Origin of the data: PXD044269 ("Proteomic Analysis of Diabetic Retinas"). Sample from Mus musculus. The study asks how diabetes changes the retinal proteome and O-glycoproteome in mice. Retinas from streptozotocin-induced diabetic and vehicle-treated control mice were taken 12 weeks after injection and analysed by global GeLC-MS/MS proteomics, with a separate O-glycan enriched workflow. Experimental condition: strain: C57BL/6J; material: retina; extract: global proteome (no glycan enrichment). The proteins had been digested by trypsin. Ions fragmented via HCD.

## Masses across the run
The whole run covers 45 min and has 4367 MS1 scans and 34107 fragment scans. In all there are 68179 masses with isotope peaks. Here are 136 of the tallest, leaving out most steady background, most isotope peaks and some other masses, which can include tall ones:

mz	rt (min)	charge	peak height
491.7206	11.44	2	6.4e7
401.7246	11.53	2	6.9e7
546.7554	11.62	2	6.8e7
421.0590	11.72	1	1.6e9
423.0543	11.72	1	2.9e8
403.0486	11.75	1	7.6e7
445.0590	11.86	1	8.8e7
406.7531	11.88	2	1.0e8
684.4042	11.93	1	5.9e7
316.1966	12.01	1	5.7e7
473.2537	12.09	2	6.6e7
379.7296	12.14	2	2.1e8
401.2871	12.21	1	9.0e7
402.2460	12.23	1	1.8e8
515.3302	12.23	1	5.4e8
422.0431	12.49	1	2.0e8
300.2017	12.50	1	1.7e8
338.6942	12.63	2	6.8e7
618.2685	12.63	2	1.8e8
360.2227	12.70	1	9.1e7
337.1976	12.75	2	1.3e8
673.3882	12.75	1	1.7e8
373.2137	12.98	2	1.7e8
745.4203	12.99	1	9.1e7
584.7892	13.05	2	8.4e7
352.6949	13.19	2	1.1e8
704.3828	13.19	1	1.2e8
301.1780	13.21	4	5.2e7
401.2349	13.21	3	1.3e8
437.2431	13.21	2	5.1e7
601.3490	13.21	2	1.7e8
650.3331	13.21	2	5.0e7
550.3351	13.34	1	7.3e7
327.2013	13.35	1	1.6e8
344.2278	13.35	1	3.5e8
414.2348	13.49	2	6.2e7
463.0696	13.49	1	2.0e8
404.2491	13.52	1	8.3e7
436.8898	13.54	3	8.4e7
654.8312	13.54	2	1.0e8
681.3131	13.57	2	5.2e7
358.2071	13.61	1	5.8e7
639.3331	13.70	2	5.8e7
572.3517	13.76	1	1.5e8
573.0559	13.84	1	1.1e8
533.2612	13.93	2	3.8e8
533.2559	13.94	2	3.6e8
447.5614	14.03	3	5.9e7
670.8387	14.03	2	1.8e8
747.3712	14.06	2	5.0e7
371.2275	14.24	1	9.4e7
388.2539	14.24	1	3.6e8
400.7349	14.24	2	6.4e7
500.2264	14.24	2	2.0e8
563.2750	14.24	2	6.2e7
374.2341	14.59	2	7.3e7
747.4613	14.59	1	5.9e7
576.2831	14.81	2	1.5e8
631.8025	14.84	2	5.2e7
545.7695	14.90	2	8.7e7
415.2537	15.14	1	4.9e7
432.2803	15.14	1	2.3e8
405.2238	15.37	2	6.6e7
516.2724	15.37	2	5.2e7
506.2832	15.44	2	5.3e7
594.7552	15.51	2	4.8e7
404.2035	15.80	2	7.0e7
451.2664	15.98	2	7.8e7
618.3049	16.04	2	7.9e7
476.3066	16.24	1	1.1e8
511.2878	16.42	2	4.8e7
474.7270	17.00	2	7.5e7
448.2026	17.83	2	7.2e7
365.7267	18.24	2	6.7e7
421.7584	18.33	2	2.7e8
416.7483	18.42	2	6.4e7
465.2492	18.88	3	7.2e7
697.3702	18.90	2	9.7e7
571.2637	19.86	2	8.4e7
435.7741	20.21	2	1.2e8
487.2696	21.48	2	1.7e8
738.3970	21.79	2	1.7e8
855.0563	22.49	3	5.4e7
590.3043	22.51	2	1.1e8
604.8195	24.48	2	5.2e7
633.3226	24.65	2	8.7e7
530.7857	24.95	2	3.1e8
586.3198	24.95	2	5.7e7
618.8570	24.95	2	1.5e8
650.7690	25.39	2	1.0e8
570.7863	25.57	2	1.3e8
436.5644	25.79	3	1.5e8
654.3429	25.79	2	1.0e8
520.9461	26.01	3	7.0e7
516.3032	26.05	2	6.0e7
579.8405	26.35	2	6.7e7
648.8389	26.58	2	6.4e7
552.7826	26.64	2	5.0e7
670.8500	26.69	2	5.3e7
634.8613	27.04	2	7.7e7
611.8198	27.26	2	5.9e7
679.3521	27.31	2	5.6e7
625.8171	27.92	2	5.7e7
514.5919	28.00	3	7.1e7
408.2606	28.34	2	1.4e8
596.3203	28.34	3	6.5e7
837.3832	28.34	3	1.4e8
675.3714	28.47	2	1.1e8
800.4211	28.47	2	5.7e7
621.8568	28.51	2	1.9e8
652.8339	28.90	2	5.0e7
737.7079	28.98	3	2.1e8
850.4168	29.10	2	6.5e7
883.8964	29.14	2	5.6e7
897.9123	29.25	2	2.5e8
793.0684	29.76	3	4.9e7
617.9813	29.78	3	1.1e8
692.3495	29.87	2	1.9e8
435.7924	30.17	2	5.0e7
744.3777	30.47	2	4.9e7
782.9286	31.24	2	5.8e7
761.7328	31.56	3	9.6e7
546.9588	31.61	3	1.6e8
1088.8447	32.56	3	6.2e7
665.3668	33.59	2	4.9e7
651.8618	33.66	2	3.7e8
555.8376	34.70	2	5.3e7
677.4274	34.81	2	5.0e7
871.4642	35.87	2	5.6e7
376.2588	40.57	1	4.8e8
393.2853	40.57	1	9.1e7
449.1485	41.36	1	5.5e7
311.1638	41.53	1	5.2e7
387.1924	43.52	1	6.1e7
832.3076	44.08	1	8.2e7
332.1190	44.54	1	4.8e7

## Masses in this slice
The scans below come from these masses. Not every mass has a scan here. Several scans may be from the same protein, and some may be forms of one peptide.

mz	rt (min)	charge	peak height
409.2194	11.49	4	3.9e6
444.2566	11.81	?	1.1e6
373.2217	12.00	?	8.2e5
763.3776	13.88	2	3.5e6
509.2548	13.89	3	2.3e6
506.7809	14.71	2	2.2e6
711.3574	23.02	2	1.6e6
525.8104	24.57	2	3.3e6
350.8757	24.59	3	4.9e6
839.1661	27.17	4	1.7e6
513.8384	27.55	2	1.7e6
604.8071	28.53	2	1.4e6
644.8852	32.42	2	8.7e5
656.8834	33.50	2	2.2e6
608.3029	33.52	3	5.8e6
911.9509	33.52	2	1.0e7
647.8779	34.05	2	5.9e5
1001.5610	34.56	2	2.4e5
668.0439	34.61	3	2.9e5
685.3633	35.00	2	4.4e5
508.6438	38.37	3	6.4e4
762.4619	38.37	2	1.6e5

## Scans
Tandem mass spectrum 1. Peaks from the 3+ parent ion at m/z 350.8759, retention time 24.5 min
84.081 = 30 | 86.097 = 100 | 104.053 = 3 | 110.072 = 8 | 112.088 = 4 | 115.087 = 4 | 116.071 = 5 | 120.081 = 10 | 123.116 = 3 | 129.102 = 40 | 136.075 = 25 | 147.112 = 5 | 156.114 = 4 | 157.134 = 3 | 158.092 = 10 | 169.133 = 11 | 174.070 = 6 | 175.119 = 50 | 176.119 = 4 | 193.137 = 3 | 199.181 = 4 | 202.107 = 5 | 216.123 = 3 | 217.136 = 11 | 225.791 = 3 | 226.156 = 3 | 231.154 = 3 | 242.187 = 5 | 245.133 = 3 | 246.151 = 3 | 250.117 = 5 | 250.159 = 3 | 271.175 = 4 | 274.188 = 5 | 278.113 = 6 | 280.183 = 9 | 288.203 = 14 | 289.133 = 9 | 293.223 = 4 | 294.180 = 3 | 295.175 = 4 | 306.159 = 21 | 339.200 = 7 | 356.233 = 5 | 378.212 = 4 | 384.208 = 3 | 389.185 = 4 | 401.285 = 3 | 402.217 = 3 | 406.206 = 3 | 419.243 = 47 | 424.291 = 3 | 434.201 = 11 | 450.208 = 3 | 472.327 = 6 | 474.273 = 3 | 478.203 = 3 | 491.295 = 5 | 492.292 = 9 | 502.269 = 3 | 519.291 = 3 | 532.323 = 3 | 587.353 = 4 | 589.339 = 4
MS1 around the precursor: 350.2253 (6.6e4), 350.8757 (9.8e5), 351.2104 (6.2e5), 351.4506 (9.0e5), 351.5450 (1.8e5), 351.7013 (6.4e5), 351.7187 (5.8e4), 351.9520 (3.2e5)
Best candidate: IKNYILMR (probable)
Protein: Matrin-3 (Matr3, Q8K310)
Peak identities: 84.081 -> immonium K-NH3, 86.097 -> immonium L/I, 104.053 -> immonium M, 112.088 -> immonium R-NH3, 136.075 -> immonium Y, 158.092 -> y1-NH3, 175.119 -> y1, 217.136 -> LM-CO internal, 242.187 -> b2, 245.133 -> LM internal, 250.117 -> NY-CO internal, 278.113 -> NY internal, 289.133 -> y2-NH3, 306.159 -> y2, 339.200 -> b3-NH3, 356.233 -> b3, 402.217 -> y3-NH3, 406.206 -> KNY internal, 419.243 -> y3, 491.295 -> a4, 502.269 -> b4-NH3, 519.291 -> b4, 532.323 -> y4

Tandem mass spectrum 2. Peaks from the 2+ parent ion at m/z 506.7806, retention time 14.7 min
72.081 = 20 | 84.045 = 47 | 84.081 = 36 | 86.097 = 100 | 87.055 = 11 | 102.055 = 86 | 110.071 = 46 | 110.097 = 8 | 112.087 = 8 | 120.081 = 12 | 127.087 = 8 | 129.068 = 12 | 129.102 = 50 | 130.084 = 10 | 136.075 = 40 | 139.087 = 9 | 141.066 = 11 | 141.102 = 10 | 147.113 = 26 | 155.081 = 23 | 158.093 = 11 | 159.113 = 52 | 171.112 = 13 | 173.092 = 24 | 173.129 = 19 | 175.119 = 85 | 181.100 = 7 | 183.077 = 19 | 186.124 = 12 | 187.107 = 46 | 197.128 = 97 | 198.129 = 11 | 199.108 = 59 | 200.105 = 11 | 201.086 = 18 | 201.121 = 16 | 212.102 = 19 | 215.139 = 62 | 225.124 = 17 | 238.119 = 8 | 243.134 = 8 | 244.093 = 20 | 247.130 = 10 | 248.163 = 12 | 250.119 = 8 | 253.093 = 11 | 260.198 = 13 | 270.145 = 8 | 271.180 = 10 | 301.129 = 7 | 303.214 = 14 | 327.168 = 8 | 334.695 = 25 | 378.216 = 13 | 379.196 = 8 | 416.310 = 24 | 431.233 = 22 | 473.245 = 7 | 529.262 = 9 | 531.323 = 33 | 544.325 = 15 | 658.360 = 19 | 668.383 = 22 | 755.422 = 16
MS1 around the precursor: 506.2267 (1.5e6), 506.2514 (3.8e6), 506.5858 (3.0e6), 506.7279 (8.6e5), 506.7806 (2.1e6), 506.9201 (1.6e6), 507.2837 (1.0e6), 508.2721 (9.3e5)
Best candidate: SVAPNLGQAR (secure)
Protein: Isoform 2 of C-terminal-binding protein 2 (Ctbp2, P56546-2)
Peak identities: 72.081 -> immonium V, 84.045 -> immonium Q-NH3, 86.097 -> immonium L/I, 87.055 -> immonium N, 112.087 -> immonium R-NH3, 158.093 -> y1-NH3, 159.113 -> a2, 175.119 -> y1, 187.107 -> b2, 378.216 -> y7²⁺, 431.233 -> y4, 544.325 -> y5, 658.360 -> y6, 755.422 -> y7

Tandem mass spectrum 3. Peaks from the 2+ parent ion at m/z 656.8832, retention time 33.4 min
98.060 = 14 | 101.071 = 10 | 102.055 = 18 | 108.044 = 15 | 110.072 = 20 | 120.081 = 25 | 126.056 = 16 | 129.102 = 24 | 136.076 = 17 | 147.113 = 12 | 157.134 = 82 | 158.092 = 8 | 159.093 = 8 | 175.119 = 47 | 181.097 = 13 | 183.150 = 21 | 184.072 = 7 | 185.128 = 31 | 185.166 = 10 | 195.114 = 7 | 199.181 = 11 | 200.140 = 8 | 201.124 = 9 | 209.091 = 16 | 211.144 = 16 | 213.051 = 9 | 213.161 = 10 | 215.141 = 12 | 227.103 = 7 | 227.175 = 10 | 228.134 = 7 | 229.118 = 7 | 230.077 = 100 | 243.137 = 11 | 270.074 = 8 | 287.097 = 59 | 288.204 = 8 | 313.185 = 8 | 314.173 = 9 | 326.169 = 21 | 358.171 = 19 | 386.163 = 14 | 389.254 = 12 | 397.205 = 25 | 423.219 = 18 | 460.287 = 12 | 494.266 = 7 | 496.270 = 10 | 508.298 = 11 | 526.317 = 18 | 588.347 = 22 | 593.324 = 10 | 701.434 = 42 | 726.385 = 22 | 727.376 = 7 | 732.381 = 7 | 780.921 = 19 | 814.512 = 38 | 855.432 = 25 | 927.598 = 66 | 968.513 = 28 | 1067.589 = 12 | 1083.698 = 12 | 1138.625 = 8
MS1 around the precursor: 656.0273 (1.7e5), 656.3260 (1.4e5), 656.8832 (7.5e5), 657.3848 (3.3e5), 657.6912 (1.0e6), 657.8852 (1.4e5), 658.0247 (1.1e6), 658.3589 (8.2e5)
Best candidate: NDGVLLLQALTR (secure)
Protein: General vesicular transport factor p115 (Uso1, Q9Z1Z0)
Peak identities: 101.071 -> immonium Q, 158.092 -> y1-NH3, 175.119 -> y1, 213.051 -> b2-NH3, 230.077 -> b2, 270.074 -> b3-NH3, 287.097 -> b3, 313.185 -> LQA internal, 358.171 -> a4, 386.163 -> b4, 389.254 -> y3, 460.287 -> y4, 588.347 -> y5, 701.434 -> y6, 814.512 -> y7, 927.598 -> y8, 1083.698 -> y10
Probable second peptide in the scan: AIEPPPLDAVIEAEHTLR (3+), giving 185.128 -> b2, 288.204 -> y2, 314.173 -> b3, 726.385 -> y6, 855.432 -> y7, 968.513 -> y8, 1067.589 -> y9, 1138.625 -> y10

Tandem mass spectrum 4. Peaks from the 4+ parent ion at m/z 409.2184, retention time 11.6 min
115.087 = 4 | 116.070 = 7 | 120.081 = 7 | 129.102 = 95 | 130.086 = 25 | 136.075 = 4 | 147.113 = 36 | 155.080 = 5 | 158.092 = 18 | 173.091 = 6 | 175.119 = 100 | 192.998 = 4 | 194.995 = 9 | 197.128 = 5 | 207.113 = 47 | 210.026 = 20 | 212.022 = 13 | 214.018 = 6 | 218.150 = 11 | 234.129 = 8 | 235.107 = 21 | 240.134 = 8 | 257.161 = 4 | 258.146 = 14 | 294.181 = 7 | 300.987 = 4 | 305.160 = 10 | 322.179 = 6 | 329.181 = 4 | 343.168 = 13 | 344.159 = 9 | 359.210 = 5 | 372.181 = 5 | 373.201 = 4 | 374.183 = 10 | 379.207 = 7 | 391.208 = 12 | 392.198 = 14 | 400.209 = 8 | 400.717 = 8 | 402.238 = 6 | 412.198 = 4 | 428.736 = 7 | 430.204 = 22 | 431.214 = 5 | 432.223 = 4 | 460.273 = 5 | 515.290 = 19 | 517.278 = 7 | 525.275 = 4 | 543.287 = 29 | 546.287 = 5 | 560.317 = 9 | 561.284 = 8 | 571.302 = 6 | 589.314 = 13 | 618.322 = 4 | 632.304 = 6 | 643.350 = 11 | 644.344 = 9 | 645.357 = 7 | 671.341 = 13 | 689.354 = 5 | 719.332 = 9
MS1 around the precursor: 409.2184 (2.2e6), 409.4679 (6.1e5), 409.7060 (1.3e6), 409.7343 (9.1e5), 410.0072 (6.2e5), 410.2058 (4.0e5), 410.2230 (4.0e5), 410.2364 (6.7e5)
Best candidate: unassigned

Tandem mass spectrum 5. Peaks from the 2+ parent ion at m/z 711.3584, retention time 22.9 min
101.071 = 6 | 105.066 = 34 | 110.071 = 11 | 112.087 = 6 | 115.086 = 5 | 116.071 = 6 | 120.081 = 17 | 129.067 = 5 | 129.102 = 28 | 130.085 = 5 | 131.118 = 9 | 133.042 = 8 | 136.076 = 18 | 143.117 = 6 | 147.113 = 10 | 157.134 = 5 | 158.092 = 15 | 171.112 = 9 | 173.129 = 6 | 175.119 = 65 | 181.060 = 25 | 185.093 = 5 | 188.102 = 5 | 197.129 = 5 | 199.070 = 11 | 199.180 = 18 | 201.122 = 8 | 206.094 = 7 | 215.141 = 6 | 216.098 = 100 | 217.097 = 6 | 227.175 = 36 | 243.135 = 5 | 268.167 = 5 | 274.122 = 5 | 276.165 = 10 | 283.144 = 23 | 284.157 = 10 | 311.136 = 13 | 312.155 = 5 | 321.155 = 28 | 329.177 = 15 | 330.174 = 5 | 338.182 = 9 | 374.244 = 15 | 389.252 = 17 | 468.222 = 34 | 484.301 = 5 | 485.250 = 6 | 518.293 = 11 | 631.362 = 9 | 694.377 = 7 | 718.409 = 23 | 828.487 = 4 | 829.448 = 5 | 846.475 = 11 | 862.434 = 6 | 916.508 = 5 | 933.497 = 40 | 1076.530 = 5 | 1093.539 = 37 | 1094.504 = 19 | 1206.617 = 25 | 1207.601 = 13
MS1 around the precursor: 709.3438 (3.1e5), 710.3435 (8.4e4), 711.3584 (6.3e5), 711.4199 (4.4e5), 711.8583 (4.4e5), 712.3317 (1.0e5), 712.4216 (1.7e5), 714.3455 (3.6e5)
Best candidate: SQLC[+57.0215]SQSLEITR (secure)
Protein: General vesicular transport factor p115 (Uso1, Q9Z1Z0)
Peak identities: 101.071 -> immonium Q, 112.087 -> immonium R-NH3, 133.042 -> immonium C(cam), 158.092 -> y1-NH3, 173.129 -> SL-CO internal, 175.119 -> y1, 188.102 -> a2, 197.129 -> IT-H2O internal, 199.070 -> b2-NH3, 201.122 -> SL internal, 215.141 -> IT internal, 216.098 -> b2, 243.135 -> LE internal, 274.122 -> LC[+57.0215] internal, 276.165 -> y2, 312.155 -> b3-NH3, 329.177 -> b3, 389.252 -> y3, 518.293 -> y4, 718.409 -> y6, 829.448 -> y7-NH3, 846.475 -> y7, 933.497 -> y8, 1093.539 -> y9, 1206.617 -> y10

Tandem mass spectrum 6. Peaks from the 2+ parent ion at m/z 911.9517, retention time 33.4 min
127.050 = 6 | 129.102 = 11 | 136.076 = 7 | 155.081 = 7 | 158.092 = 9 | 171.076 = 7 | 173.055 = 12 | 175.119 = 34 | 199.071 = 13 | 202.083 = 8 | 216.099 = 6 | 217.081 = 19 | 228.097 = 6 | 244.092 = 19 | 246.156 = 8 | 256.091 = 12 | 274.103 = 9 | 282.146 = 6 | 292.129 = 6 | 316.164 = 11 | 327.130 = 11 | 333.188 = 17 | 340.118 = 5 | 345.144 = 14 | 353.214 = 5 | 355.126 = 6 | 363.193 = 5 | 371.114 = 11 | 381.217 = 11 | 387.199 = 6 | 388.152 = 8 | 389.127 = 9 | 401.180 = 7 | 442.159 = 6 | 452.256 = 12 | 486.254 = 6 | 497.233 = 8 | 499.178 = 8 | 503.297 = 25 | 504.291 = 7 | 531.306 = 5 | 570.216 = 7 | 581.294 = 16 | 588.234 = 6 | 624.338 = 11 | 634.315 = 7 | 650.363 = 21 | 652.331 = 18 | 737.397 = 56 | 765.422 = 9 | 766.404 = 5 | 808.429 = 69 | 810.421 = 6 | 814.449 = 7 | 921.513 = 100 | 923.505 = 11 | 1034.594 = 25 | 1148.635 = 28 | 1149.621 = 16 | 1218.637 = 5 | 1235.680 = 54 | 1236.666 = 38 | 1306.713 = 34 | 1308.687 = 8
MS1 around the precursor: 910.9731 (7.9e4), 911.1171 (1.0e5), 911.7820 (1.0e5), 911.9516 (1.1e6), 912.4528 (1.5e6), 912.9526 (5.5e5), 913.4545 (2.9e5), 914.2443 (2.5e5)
Best candidate: GDTDQASNILASFGLSAR (secure)
Protein: Matrin-3 (Matr3, Q8K310)
Peak identities: 158.092 -> y1-NH3, 173.055 -> b2, 175.119 -> y1, 199.071 -> DT-H2O internal, 202.083 -> SN internal, 216.099 -> DQ-CO internal, 217.081 -> DT internal, 244.092 -> DQ internal, 246.156 -> y2, 256.091 -> b3-H2O, 274.103 -> b3, 292.129 -> SFG internal, 316.164 -> y3-NH3, 333.188 -> y3, 371.114 -> b4-H2O, 389.127 -> b4, 401.180 -> QASN internal, 452.256 -> y9-H2O²⁺, 499.178 -> b5-H2O, 503.297 -> y5, 570.216 -> b6-H2O, 588.234 -> b6, 650.363 -> y6, 737.397 -> y7, 766.404 -> y15-H2O²⁺, 808.429 -> y8, 921.513 -> y9, 1034.594 -> y10, 1148.635 -> y11, 1218.637 -> y12-NH3, 1235.680 -> y12, 1306.713 -> y13

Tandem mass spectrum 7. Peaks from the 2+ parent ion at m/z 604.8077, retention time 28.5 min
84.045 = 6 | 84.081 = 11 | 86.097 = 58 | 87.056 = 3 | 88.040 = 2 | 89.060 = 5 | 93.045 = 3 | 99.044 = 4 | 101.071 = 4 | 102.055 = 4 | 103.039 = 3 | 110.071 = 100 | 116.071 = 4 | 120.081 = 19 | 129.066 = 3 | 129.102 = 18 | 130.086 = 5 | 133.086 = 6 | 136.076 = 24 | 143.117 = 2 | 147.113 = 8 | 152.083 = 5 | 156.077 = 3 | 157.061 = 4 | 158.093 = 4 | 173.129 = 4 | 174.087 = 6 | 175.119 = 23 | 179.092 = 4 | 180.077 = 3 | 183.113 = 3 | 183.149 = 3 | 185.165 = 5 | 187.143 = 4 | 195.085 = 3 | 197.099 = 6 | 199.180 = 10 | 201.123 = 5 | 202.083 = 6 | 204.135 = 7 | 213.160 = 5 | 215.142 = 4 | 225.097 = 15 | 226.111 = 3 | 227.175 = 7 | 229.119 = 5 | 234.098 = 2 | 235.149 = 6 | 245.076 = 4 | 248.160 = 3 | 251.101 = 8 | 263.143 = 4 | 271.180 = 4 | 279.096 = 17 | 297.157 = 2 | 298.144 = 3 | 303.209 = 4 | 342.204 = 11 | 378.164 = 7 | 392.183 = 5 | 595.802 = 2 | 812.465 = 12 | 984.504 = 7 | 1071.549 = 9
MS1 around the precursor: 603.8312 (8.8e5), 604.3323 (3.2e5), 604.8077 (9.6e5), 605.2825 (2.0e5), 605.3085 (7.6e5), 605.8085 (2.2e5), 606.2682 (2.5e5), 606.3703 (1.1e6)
Best candidate: HSGDYFTLLR (probable)
Protein: Ubiquitin carboxyl-terminal hydrolase 9X (Usp9x, P70398)
Peak identities: 86.097 -> immonium L/I, 88.040 -> immonium D, 110.071 -> immonium H, 120.081 -> immonium F, 136.076 -> immonium Y, 158.093 -> y1-NH3, 175.119 -> y1, 199.180 -> LL-CO internal, 225.097 -> b2, 227.175 -> LL internal, 251.101 -> DY-CO internal, 271.180 -> y2-NH3, 279.096 -> DY internal, 595.802 -> precursor-H2O²⁺, 812.465 -> y6, 984.504 -> y8, 1071.549 -> y9

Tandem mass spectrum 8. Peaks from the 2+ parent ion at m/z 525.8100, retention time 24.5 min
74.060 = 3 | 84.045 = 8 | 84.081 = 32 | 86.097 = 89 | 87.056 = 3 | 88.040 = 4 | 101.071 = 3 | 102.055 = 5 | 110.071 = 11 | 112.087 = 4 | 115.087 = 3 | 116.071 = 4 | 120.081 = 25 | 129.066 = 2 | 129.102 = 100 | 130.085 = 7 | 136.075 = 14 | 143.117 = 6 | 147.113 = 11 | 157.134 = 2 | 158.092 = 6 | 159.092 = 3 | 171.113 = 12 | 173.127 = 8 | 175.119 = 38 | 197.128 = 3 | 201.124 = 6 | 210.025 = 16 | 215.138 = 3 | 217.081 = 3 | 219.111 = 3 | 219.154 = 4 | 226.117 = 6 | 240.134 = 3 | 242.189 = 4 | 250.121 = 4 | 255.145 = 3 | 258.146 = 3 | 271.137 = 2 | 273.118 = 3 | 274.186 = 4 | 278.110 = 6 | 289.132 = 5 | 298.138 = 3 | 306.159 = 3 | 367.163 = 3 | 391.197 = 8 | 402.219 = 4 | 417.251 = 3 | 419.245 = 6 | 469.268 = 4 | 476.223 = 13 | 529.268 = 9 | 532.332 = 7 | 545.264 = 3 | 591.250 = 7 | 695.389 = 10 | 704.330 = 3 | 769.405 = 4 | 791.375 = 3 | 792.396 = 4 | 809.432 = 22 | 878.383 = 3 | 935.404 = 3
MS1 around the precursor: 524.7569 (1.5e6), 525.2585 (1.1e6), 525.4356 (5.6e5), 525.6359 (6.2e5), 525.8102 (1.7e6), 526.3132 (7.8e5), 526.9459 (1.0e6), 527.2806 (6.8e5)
The same neutral mass as scan 1, in a different charge state and at about the same time. The peaks in common include that scan's b2, y1, y2, y3 and y4.
Best candidate: IKNYILMR (secure)
Protein: Matrin-3 (Matr3, Q8K310)
Peak identities: 84.081 -> immonium K-NH3, 86.097 -> immonium L/I, 87.056 -> immonium N, 112.087 -> immonium R-NH3, 136.075 -> immonium Y, 158.092 -> y1-NH3, 175.119 -> y1, 242.189 -> b2, 289.132 -> y2-NH3, 306.159 -> y2, 391.197 -> NYI internal, 402.219 -> y3-NH3, 419.245 -> y3, 469.268 -> y7²⁺, 532.332 -> y4, 695.389 -> y5, 792.396 -> y6-NH3, 809.432 -> y6

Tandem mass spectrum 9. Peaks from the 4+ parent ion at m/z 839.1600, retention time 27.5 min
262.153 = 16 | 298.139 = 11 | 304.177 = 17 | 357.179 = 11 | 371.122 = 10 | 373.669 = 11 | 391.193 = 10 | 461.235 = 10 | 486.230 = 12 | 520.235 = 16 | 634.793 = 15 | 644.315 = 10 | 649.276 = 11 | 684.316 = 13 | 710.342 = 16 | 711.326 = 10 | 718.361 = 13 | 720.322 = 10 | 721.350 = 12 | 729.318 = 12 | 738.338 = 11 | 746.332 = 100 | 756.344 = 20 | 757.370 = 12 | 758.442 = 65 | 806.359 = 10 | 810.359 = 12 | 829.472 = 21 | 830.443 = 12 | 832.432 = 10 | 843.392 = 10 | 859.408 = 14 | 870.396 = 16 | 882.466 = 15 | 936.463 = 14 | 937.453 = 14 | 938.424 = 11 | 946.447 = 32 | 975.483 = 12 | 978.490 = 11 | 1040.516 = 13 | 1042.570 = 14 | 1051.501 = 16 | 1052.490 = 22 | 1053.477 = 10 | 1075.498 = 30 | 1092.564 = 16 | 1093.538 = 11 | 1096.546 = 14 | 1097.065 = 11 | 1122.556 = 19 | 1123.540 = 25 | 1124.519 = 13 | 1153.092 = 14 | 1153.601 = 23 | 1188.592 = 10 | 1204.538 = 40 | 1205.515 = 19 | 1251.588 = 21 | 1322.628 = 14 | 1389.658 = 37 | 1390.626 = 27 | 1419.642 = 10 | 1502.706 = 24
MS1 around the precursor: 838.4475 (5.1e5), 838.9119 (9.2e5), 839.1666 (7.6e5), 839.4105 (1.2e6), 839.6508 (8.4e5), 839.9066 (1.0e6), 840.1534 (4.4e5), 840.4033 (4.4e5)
Best candidate: EEINFVEIKGDDQLSGAQQWMTKSLTEEK (uncertain); ASPTSPGPEGGAC[+57.0215]TPQNPPRIRQSDSNASFLR picked at isotope +1 (outside chance)
Protein: Papillary Renal Cell carcinoma (Translocation-associated) (Prcc, Q9EQC8), if the peptide is right
Peak identities (best match): 843.392 -> b7-H2O, 859.408 -> b15²⁺, 978.490 -> b18-H2O²⁺, 1040.516 -> y18²⁺, 1051.501 -> b19²⁺, 1251.588 -> b22-H2O²⁺, 1389.658 -> b12

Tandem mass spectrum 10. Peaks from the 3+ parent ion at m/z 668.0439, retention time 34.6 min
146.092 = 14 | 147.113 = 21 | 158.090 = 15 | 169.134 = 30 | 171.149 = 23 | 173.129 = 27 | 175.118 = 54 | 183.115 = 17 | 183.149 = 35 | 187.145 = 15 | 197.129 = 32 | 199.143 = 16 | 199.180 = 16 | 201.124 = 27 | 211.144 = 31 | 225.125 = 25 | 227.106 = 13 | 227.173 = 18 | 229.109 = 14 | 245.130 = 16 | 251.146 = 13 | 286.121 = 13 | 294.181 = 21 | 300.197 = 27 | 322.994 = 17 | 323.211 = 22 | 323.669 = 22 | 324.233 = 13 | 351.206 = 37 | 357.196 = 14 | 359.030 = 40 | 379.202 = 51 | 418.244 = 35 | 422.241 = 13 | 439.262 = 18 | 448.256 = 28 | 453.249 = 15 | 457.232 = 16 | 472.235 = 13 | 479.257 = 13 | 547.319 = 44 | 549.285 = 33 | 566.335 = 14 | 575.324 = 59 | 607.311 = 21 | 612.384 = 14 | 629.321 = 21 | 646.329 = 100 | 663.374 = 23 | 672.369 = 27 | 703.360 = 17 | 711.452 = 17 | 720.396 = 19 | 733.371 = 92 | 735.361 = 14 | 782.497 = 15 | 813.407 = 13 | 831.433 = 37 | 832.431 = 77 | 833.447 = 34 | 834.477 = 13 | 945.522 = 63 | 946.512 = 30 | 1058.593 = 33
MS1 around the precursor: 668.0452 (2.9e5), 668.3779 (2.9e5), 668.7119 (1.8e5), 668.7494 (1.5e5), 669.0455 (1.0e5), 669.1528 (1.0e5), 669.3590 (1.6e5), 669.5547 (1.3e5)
Best candidate: [-17.0265]-QLGPPVQQIILVSPMGVSR (secure)
Protein: General vesicular transport factor p115 (Uso1, Q9Z1Z0)
Peak identities: 158.090 -> y1-NH3, 175.118 -> y1, 197.129 -> a2, 225.125 -> b2, 286.121 -> PMG internal, 294.181 -> PPV internal, 323.669 -> y6²⁺, 351.206 -> a4, 379.202 -> b4, 418.244 -> y4, 422.241 -> PPVQ internal, 453.249 -> PVQQ internal, 549.285 -> y5, 566.335 -> PVQQI internal, 575.324 -> b6, 646.329 -> y6, 733.371 -> y7, 831.433 -> b8, 832.431 -> y8, 945.522 -> y9, 1058.593 -> y10

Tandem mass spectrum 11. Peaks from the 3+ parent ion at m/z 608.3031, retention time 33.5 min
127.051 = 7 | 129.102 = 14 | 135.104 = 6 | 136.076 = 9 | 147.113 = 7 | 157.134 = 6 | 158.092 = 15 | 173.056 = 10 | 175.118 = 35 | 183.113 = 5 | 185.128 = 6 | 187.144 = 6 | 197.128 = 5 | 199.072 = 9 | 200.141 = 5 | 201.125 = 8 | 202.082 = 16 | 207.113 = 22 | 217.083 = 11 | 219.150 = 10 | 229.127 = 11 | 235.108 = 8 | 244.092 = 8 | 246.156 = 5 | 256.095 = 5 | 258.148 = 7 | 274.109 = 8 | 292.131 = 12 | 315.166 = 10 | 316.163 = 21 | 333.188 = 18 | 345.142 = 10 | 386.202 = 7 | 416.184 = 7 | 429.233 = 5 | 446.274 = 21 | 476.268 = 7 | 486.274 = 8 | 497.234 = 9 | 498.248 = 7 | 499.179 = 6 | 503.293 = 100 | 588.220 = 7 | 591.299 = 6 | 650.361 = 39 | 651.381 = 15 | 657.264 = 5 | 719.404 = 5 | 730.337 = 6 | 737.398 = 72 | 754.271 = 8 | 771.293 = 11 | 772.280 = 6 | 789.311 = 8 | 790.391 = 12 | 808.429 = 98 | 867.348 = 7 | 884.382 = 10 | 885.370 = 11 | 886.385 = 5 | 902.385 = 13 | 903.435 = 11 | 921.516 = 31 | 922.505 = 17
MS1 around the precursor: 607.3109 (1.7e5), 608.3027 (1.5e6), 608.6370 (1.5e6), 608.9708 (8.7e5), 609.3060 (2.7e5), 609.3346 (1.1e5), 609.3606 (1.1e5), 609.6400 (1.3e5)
The same neutral mass as scan 6, in a different charge state and at about the same time. Shared peaks include scan 6's y1, y2, y3, y5, y6, y7, y8 and y9.
Best candidate: GDTDQASNILASFGLSAR (secure)
Protein: Matrin-3 (Matr3, Q8K310)
Peak identities: 157.134 -> LA-CO internal, 158.092 -> y1-NH3, 173.056 -> b2, 175.118 -> y1, 183.113 -> LS-H2O internal, 185.128 -> LA internal, 199.072 -> DT-H2O internal, 201.125 -> LS internal, 202.082 -> SN internal, 207.113 -> SF-CO internal, 217.083 -> DT internal, 229.127 -> y2-NH3, 235.108 -> SF internal, 244.092 -> DQ internal, 246.156 -> y2, 256.095 -> b3-H2O, 292.131 -> SFG internal, 315.166 -> SNI internal, 316.163 -> y3-NH3, 333.188 -> y3, 345.142 -> TDQ internal, 386.202 -> ASNI internal, 446.274 -> y4, 486.274 -> y5-NH3, 499.179 -> b5-H2O, 503.293 -> y5, 588.220 -> b6, 650.361 -> y6, 737.398 -> y7, 771.293 -> b8-H2O, 772.280 -> b8-NH3, 789.311 -> b8, 808.429 -> y8, 884.382 -> b9-H2O, 885.370 -> b9-NH3, 902.385 -> b9, 921.516 -> y9

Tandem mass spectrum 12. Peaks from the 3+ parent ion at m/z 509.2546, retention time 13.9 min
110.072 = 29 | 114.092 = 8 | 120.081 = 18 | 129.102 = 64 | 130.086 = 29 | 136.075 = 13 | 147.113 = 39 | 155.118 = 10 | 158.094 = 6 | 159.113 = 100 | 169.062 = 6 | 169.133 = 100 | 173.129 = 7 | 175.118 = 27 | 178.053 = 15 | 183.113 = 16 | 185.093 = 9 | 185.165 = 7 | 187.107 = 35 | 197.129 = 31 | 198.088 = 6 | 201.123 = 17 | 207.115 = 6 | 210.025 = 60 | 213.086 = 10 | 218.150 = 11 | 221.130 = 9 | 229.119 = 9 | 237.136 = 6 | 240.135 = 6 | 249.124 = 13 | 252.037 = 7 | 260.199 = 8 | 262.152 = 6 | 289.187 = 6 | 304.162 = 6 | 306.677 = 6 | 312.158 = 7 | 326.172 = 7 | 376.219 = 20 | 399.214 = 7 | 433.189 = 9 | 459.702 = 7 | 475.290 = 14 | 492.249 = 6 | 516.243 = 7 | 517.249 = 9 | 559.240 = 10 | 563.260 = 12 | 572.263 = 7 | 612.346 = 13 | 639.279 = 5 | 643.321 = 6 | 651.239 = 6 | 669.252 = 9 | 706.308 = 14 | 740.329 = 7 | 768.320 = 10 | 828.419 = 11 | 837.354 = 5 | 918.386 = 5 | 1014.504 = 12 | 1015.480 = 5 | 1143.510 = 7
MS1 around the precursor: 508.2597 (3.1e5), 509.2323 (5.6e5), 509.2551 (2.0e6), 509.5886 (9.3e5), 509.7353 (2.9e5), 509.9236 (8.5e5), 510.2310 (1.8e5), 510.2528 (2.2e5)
Best candidate: SVPVEGESEHVSAAK (secure)
Protein: General vesicular transport factor p115 (Uso1, Q9Z1Z0)
Peak identities: 110.072 -> immonium H, 129.102 -> y1-H2O, 130.086 -> y1-NH3, 147.113 -> y1, 159.113 -> a2, 187.107 -> b2, 201.123 -> y2-NH3, 218.150 -> y2, 289.187 -> y3, 306.677 -> y6²⁺, 326.172 -> PVE internal, 376.219 -> y4, 475.290 -> y5, 563.260 -> y11-H2O²⁺, 572.263 -> y11²⁺, 612.346 -> y6, 828.419 -> y8

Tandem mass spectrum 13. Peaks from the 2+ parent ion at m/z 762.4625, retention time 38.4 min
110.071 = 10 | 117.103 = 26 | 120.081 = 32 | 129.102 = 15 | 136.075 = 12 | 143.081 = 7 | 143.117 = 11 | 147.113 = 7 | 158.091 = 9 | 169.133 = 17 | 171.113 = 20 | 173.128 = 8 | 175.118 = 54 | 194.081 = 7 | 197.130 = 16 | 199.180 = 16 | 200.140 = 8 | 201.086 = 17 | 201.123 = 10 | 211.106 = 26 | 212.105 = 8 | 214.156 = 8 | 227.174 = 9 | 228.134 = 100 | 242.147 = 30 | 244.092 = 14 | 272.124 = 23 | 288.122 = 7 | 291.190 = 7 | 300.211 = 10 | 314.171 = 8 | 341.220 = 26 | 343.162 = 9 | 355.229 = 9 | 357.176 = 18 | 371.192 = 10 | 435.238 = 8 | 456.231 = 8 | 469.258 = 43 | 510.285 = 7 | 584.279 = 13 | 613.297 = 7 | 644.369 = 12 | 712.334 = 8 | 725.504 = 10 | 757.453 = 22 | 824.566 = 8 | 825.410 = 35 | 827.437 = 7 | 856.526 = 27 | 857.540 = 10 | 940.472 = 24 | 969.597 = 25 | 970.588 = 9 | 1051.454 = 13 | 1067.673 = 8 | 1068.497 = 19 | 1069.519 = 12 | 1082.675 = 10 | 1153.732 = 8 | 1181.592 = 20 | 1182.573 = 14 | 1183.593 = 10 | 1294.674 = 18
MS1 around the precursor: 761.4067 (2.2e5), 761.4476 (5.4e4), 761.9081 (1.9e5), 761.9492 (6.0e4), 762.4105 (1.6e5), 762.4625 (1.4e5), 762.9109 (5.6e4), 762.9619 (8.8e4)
Best candidate: VAAEALLVLQELVR (secure)
Protein: Cullin-associated NEDD8-dissociated protein 2 (Cand2, Q6ZQ73)
Peak identities: 143.117 -> a2, 158.091 -> y1-NH3, 171.113 -> b2, 175.118 -> y1, 214.156 -> a3, 242.147 -> b3, 272.124 -> AAE internal, 314.171 -> EAL internal, 343.162 -> AAEA internal, 371.192 -> b4, 644.369 -> y5, 757.453 -> y6, 856.526 -> y7, 969.597 -> y8, 1082.675 -> y9, 1153.732 -> y10

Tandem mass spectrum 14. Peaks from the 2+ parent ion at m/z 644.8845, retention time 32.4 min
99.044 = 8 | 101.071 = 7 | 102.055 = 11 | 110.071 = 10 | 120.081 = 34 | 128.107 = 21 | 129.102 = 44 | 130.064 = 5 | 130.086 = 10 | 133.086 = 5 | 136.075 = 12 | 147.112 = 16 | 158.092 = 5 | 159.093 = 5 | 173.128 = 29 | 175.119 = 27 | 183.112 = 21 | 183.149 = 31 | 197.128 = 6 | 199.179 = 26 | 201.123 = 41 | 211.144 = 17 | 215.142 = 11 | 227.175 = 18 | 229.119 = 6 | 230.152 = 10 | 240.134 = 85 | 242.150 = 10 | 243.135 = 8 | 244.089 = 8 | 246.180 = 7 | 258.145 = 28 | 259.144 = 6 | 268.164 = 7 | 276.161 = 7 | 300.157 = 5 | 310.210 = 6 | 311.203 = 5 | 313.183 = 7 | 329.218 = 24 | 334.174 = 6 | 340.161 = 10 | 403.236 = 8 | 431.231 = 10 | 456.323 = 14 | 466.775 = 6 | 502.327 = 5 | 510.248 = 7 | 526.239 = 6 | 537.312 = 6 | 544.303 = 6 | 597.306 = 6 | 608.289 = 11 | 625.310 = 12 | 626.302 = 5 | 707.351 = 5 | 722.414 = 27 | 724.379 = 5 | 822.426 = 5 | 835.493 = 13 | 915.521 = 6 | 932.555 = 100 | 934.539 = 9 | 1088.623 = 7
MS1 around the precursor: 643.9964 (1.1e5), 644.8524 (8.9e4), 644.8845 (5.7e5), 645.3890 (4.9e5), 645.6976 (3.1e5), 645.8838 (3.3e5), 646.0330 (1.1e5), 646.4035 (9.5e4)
Best candidate: VTGVPLGYLLTR (secure)
Protein: DNA polymerase delta catalytic subunit (Pold1, P52431)
Peak identities: 136.075 -> immonium Y, 158.092 -> y1-NH3, 173.128 -> a2, 175.119 -> y1, 183.112 -> b2-H2O, 183.149 -> PL-CO internal, 197.128 -> VP internal, 199.179 -> LL-CO internal, 201.123 -> b2, 211.144 -> PL internal, 227.175 -> LL internal, 230.152 -> a3, 240.134 -> b3-H2O, 258.145 -> b3, 259.144 -> y2-NH3, 268.164 -> PLG internal, 276.161 -> y2, 310.210 -> VPL internal, 334.174 -> LGY internal, 466.775 -> y8²⁺, 502.327 -> y4, 722.414 -> y6, 835.493 -> y7, 915.521 -> y8-NH3, 932.555 -> y8, 1088.623 -> y10

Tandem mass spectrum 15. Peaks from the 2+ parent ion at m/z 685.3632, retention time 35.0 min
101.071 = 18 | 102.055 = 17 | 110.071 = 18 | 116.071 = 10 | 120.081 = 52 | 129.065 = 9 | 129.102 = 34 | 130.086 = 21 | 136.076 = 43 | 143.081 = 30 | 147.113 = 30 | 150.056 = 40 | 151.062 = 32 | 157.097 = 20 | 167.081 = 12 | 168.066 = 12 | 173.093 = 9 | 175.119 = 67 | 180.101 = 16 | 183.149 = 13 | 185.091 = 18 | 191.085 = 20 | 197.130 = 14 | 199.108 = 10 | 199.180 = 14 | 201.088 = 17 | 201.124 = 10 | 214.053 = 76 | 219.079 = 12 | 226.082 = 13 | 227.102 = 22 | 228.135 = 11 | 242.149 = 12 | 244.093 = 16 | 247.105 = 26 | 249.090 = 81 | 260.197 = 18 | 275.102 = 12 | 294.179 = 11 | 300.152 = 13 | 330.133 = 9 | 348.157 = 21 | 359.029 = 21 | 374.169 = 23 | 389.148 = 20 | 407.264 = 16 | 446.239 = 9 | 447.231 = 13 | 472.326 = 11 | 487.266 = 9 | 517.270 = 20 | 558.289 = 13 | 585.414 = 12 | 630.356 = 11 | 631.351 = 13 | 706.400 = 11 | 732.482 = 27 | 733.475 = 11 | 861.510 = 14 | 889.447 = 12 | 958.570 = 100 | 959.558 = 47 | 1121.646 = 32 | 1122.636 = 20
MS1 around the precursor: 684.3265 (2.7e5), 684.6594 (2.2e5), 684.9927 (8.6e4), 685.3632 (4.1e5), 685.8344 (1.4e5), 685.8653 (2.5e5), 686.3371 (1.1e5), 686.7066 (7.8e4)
Best candidate: TM[+15.9949]YPEFLALLR (secure)
Protein: Isoform 2 of C-terminal-binding protein 2 (Ctbp2, P56546-2)
Peak identities: 102.055 -> immonium E, 120.081 -> immonium F, 136.076 -> immonium Y, 175.119 -> y1, 185.091 -> b2-CH4SO, 249.090 -> b2, 348.157 -> b3-CH4SO, 374.169 -> PEF internal, 472.326 -> y4, 558.289 -> PEFLA internal, 585.414 -> y5, 732.482 -> y6, 861.510 -> y7, 958.570 -> y8, 1121.646 -> y9

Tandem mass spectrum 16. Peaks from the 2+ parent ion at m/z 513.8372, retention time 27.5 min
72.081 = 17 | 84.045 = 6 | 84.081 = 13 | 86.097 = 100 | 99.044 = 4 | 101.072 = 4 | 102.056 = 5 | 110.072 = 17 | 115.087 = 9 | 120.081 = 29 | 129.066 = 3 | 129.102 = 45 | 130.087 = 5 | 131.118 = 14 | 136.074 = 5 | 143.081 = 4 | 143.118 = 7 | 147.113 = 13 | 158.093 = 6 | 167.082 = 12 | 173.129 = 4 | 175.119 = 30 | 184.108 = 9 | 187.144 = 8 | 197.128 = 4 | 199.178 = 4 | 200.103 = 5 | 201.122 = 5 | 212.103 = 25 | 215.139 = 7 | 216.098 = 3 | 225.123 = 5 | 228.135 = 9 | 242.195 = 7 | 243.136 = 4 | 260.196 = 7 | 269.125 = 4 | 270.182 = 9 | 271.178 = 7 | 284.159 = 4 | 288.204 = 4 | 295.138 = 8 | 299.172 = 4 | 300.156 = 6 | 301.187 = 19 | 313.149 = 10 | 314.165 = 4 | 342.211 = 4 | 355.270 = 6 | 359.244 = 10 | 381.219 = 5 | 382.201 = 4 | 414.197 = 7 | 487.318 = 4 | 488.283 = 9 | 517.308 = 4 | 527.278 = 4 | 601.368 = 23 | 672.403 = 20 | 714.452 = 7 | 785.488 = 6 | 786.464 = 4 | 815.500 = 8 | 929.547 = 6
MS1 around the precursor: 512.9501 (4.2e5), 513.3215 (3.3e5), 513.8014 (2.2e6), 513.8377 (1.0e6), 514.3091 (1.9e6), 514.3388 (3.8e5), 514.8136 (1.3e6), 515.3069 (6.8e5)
Best candidate: KLIGQLNLK (favoured)
Protein: Ubiquitin carboxyl-terminal hydrolase 9X (Usp9x, P70398), if the peptide is right
Peak identities: 84.045 -> immonium Q-NH3, 84.081 -> immonium K-NH3, 86.097 -> immonium L/I, 101.072 -> immonium Q, 129.102 -> y1-H2O, 130.087 -> y1-NH3, 147.113 -> y1, 260.196 -> y2, 299.172 -> IGQ internal, 355.270 -> b3, 672.403 -> y6, 785.488 -> y7

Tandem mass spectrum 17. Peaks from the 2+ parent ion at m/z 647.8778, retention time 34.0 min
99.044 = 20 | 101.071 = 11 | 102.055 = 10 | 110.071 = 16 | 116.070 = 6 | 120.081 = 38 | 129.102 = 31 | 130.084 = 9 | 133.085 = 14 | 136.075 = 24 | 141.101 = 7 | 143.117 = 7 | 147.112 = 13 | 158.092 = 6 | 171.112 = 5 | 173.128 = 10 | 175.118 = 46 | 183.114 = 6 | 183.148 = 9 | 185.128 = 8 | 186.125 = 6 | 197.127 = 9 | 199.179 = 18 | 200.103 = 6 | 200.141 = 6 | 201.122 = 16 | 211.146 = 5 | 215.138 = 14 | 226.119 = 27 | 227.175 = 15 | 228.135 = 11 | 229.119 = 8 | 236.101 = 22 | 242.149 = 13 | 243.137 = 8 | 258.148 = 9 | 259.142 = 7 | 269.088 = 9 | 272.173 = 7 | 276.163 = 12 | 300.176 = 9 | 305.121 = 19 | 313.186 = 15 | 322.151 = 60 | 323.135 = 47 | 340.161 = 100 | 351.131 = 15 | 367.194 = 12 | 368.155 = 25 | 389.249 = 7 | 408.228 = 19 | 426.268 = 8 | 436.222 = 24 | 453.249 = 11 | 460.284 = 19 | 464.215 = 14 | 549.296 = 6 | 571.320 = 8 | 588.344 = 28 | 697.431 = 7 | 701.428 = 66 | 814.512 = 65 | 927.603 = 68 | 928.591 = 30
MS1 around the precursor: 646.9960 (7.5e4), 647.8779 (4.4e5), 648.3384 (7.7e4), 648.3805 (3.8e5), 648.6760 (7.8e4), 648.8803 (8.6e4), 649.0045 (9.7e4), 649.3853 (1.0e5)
Relative to scan 3, this peptide measures about 18.01 Da lighter. The peaks in common include scan 3's y1, y3, y4, y5, y6, y7 and y8. Moved by the same mass: that scan's b3 to 269.088, b4 to 368.155.
Best candidate: ND[-18.0106]GVLLLQALTR (probable)
Protein: General vesicular transport factor p115 (Uso1, Q9Z1Z0)
Peak identities: 101.071 -> immonium Q, 158.092 -> y1-NH3, 175.118 -> y1, 259.142 -> y2-NH3, 269.088 -> b3, 276.163 -> y2, 313.186 -> LQA internal, 340.161 -> a4, 351.131 -> b4-NH3, 367.194 -> D[-18.0106]GVL internal, 368.155 -> b4, 389.249 -> y3, 426.268 -> LLQA internal, 460.284 -> y4, 464.215 -> b5-NH3, 571.320 -> y5-NH3, 588.344 -> y5, 701.428 -> y6, 814.512 -> y7, 927.603 -> y8

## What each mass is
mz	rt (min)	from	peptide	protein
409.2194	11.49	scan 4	unassigned	-
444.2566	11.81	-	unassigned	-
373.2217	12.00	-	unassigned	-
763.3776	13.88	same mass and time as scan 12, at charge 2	SVPVEGESEHVSAAK	Uso1
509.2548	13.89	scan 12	SVPVEGESEHVSAAK	Uso1
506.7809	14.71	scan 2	SVAPNLGQAR	Ctbp2
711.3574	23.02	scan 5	SQLC[+57.0215]SQSLEITR	Uso1
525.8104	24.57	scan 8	IKNYILMR	Matr3
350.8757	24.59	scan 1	IKNYILMR	Matr3
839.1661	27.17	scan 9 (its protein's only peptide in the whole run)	EEINFVEIKGDDQLSGAQQWMTKSLTEEK (uncertain)	Prcc, if the peptide is right (rests on one peptide)
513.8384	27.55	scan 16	KLIGQLNLK (uncertain)	Usp9x, if the peptide is right
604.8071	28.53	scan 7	HSGDYFTLLR	Usp9x
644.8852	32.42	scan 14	VTGVPLGYLLTR	Pold1
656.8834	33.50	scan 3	NDGVLLLQALTR	Uso1
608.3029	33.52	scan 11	GDTDQASNILASFGLSAR	Matr3
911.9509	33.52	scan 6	GDTDQASNILASFGLSAR	Matr3
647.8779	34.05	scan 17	ND[-18.0106]GVLLLQALTR	Uso1
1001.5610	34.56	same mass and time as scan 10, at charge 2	[-17.0265]-QLGPPVQQIILVSPMGVSR	Uso1
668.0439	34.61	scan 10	[-17.0265]-QLGPPVQQIILVSPMGVSR	Uso1
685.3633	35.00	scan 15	TM[+15.9949]YPEFLALLR	Ctbp2
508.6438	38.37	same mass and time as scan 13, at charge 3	VAAEALLVLQELVR	Cand2
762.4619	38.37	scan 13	VAAEALLVLQELVR	Cand2

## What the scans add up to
- Scans 1, 6, 8 and 11: 2 peptides of Matrin-3 (Matr3, Q8K310). These scans cover residues 103-120 and 523-530 of its 846 residues.
- Scans 2 and 15: 2 peptides of Isoform 2 of C-terminal-binding protein 2 (Ctbp2, P56546-2). These scans cover residues 282-292 and 325-334 of its 988 residues.
- Scans 3, 5, 10, 12 and 17: 4 peptides of General vesicular transport factor p115 (Uso1, Q9Z1Z0). These scans cover residues 152-170, 184-195, 799-810 and 828-842 of its 959 residues.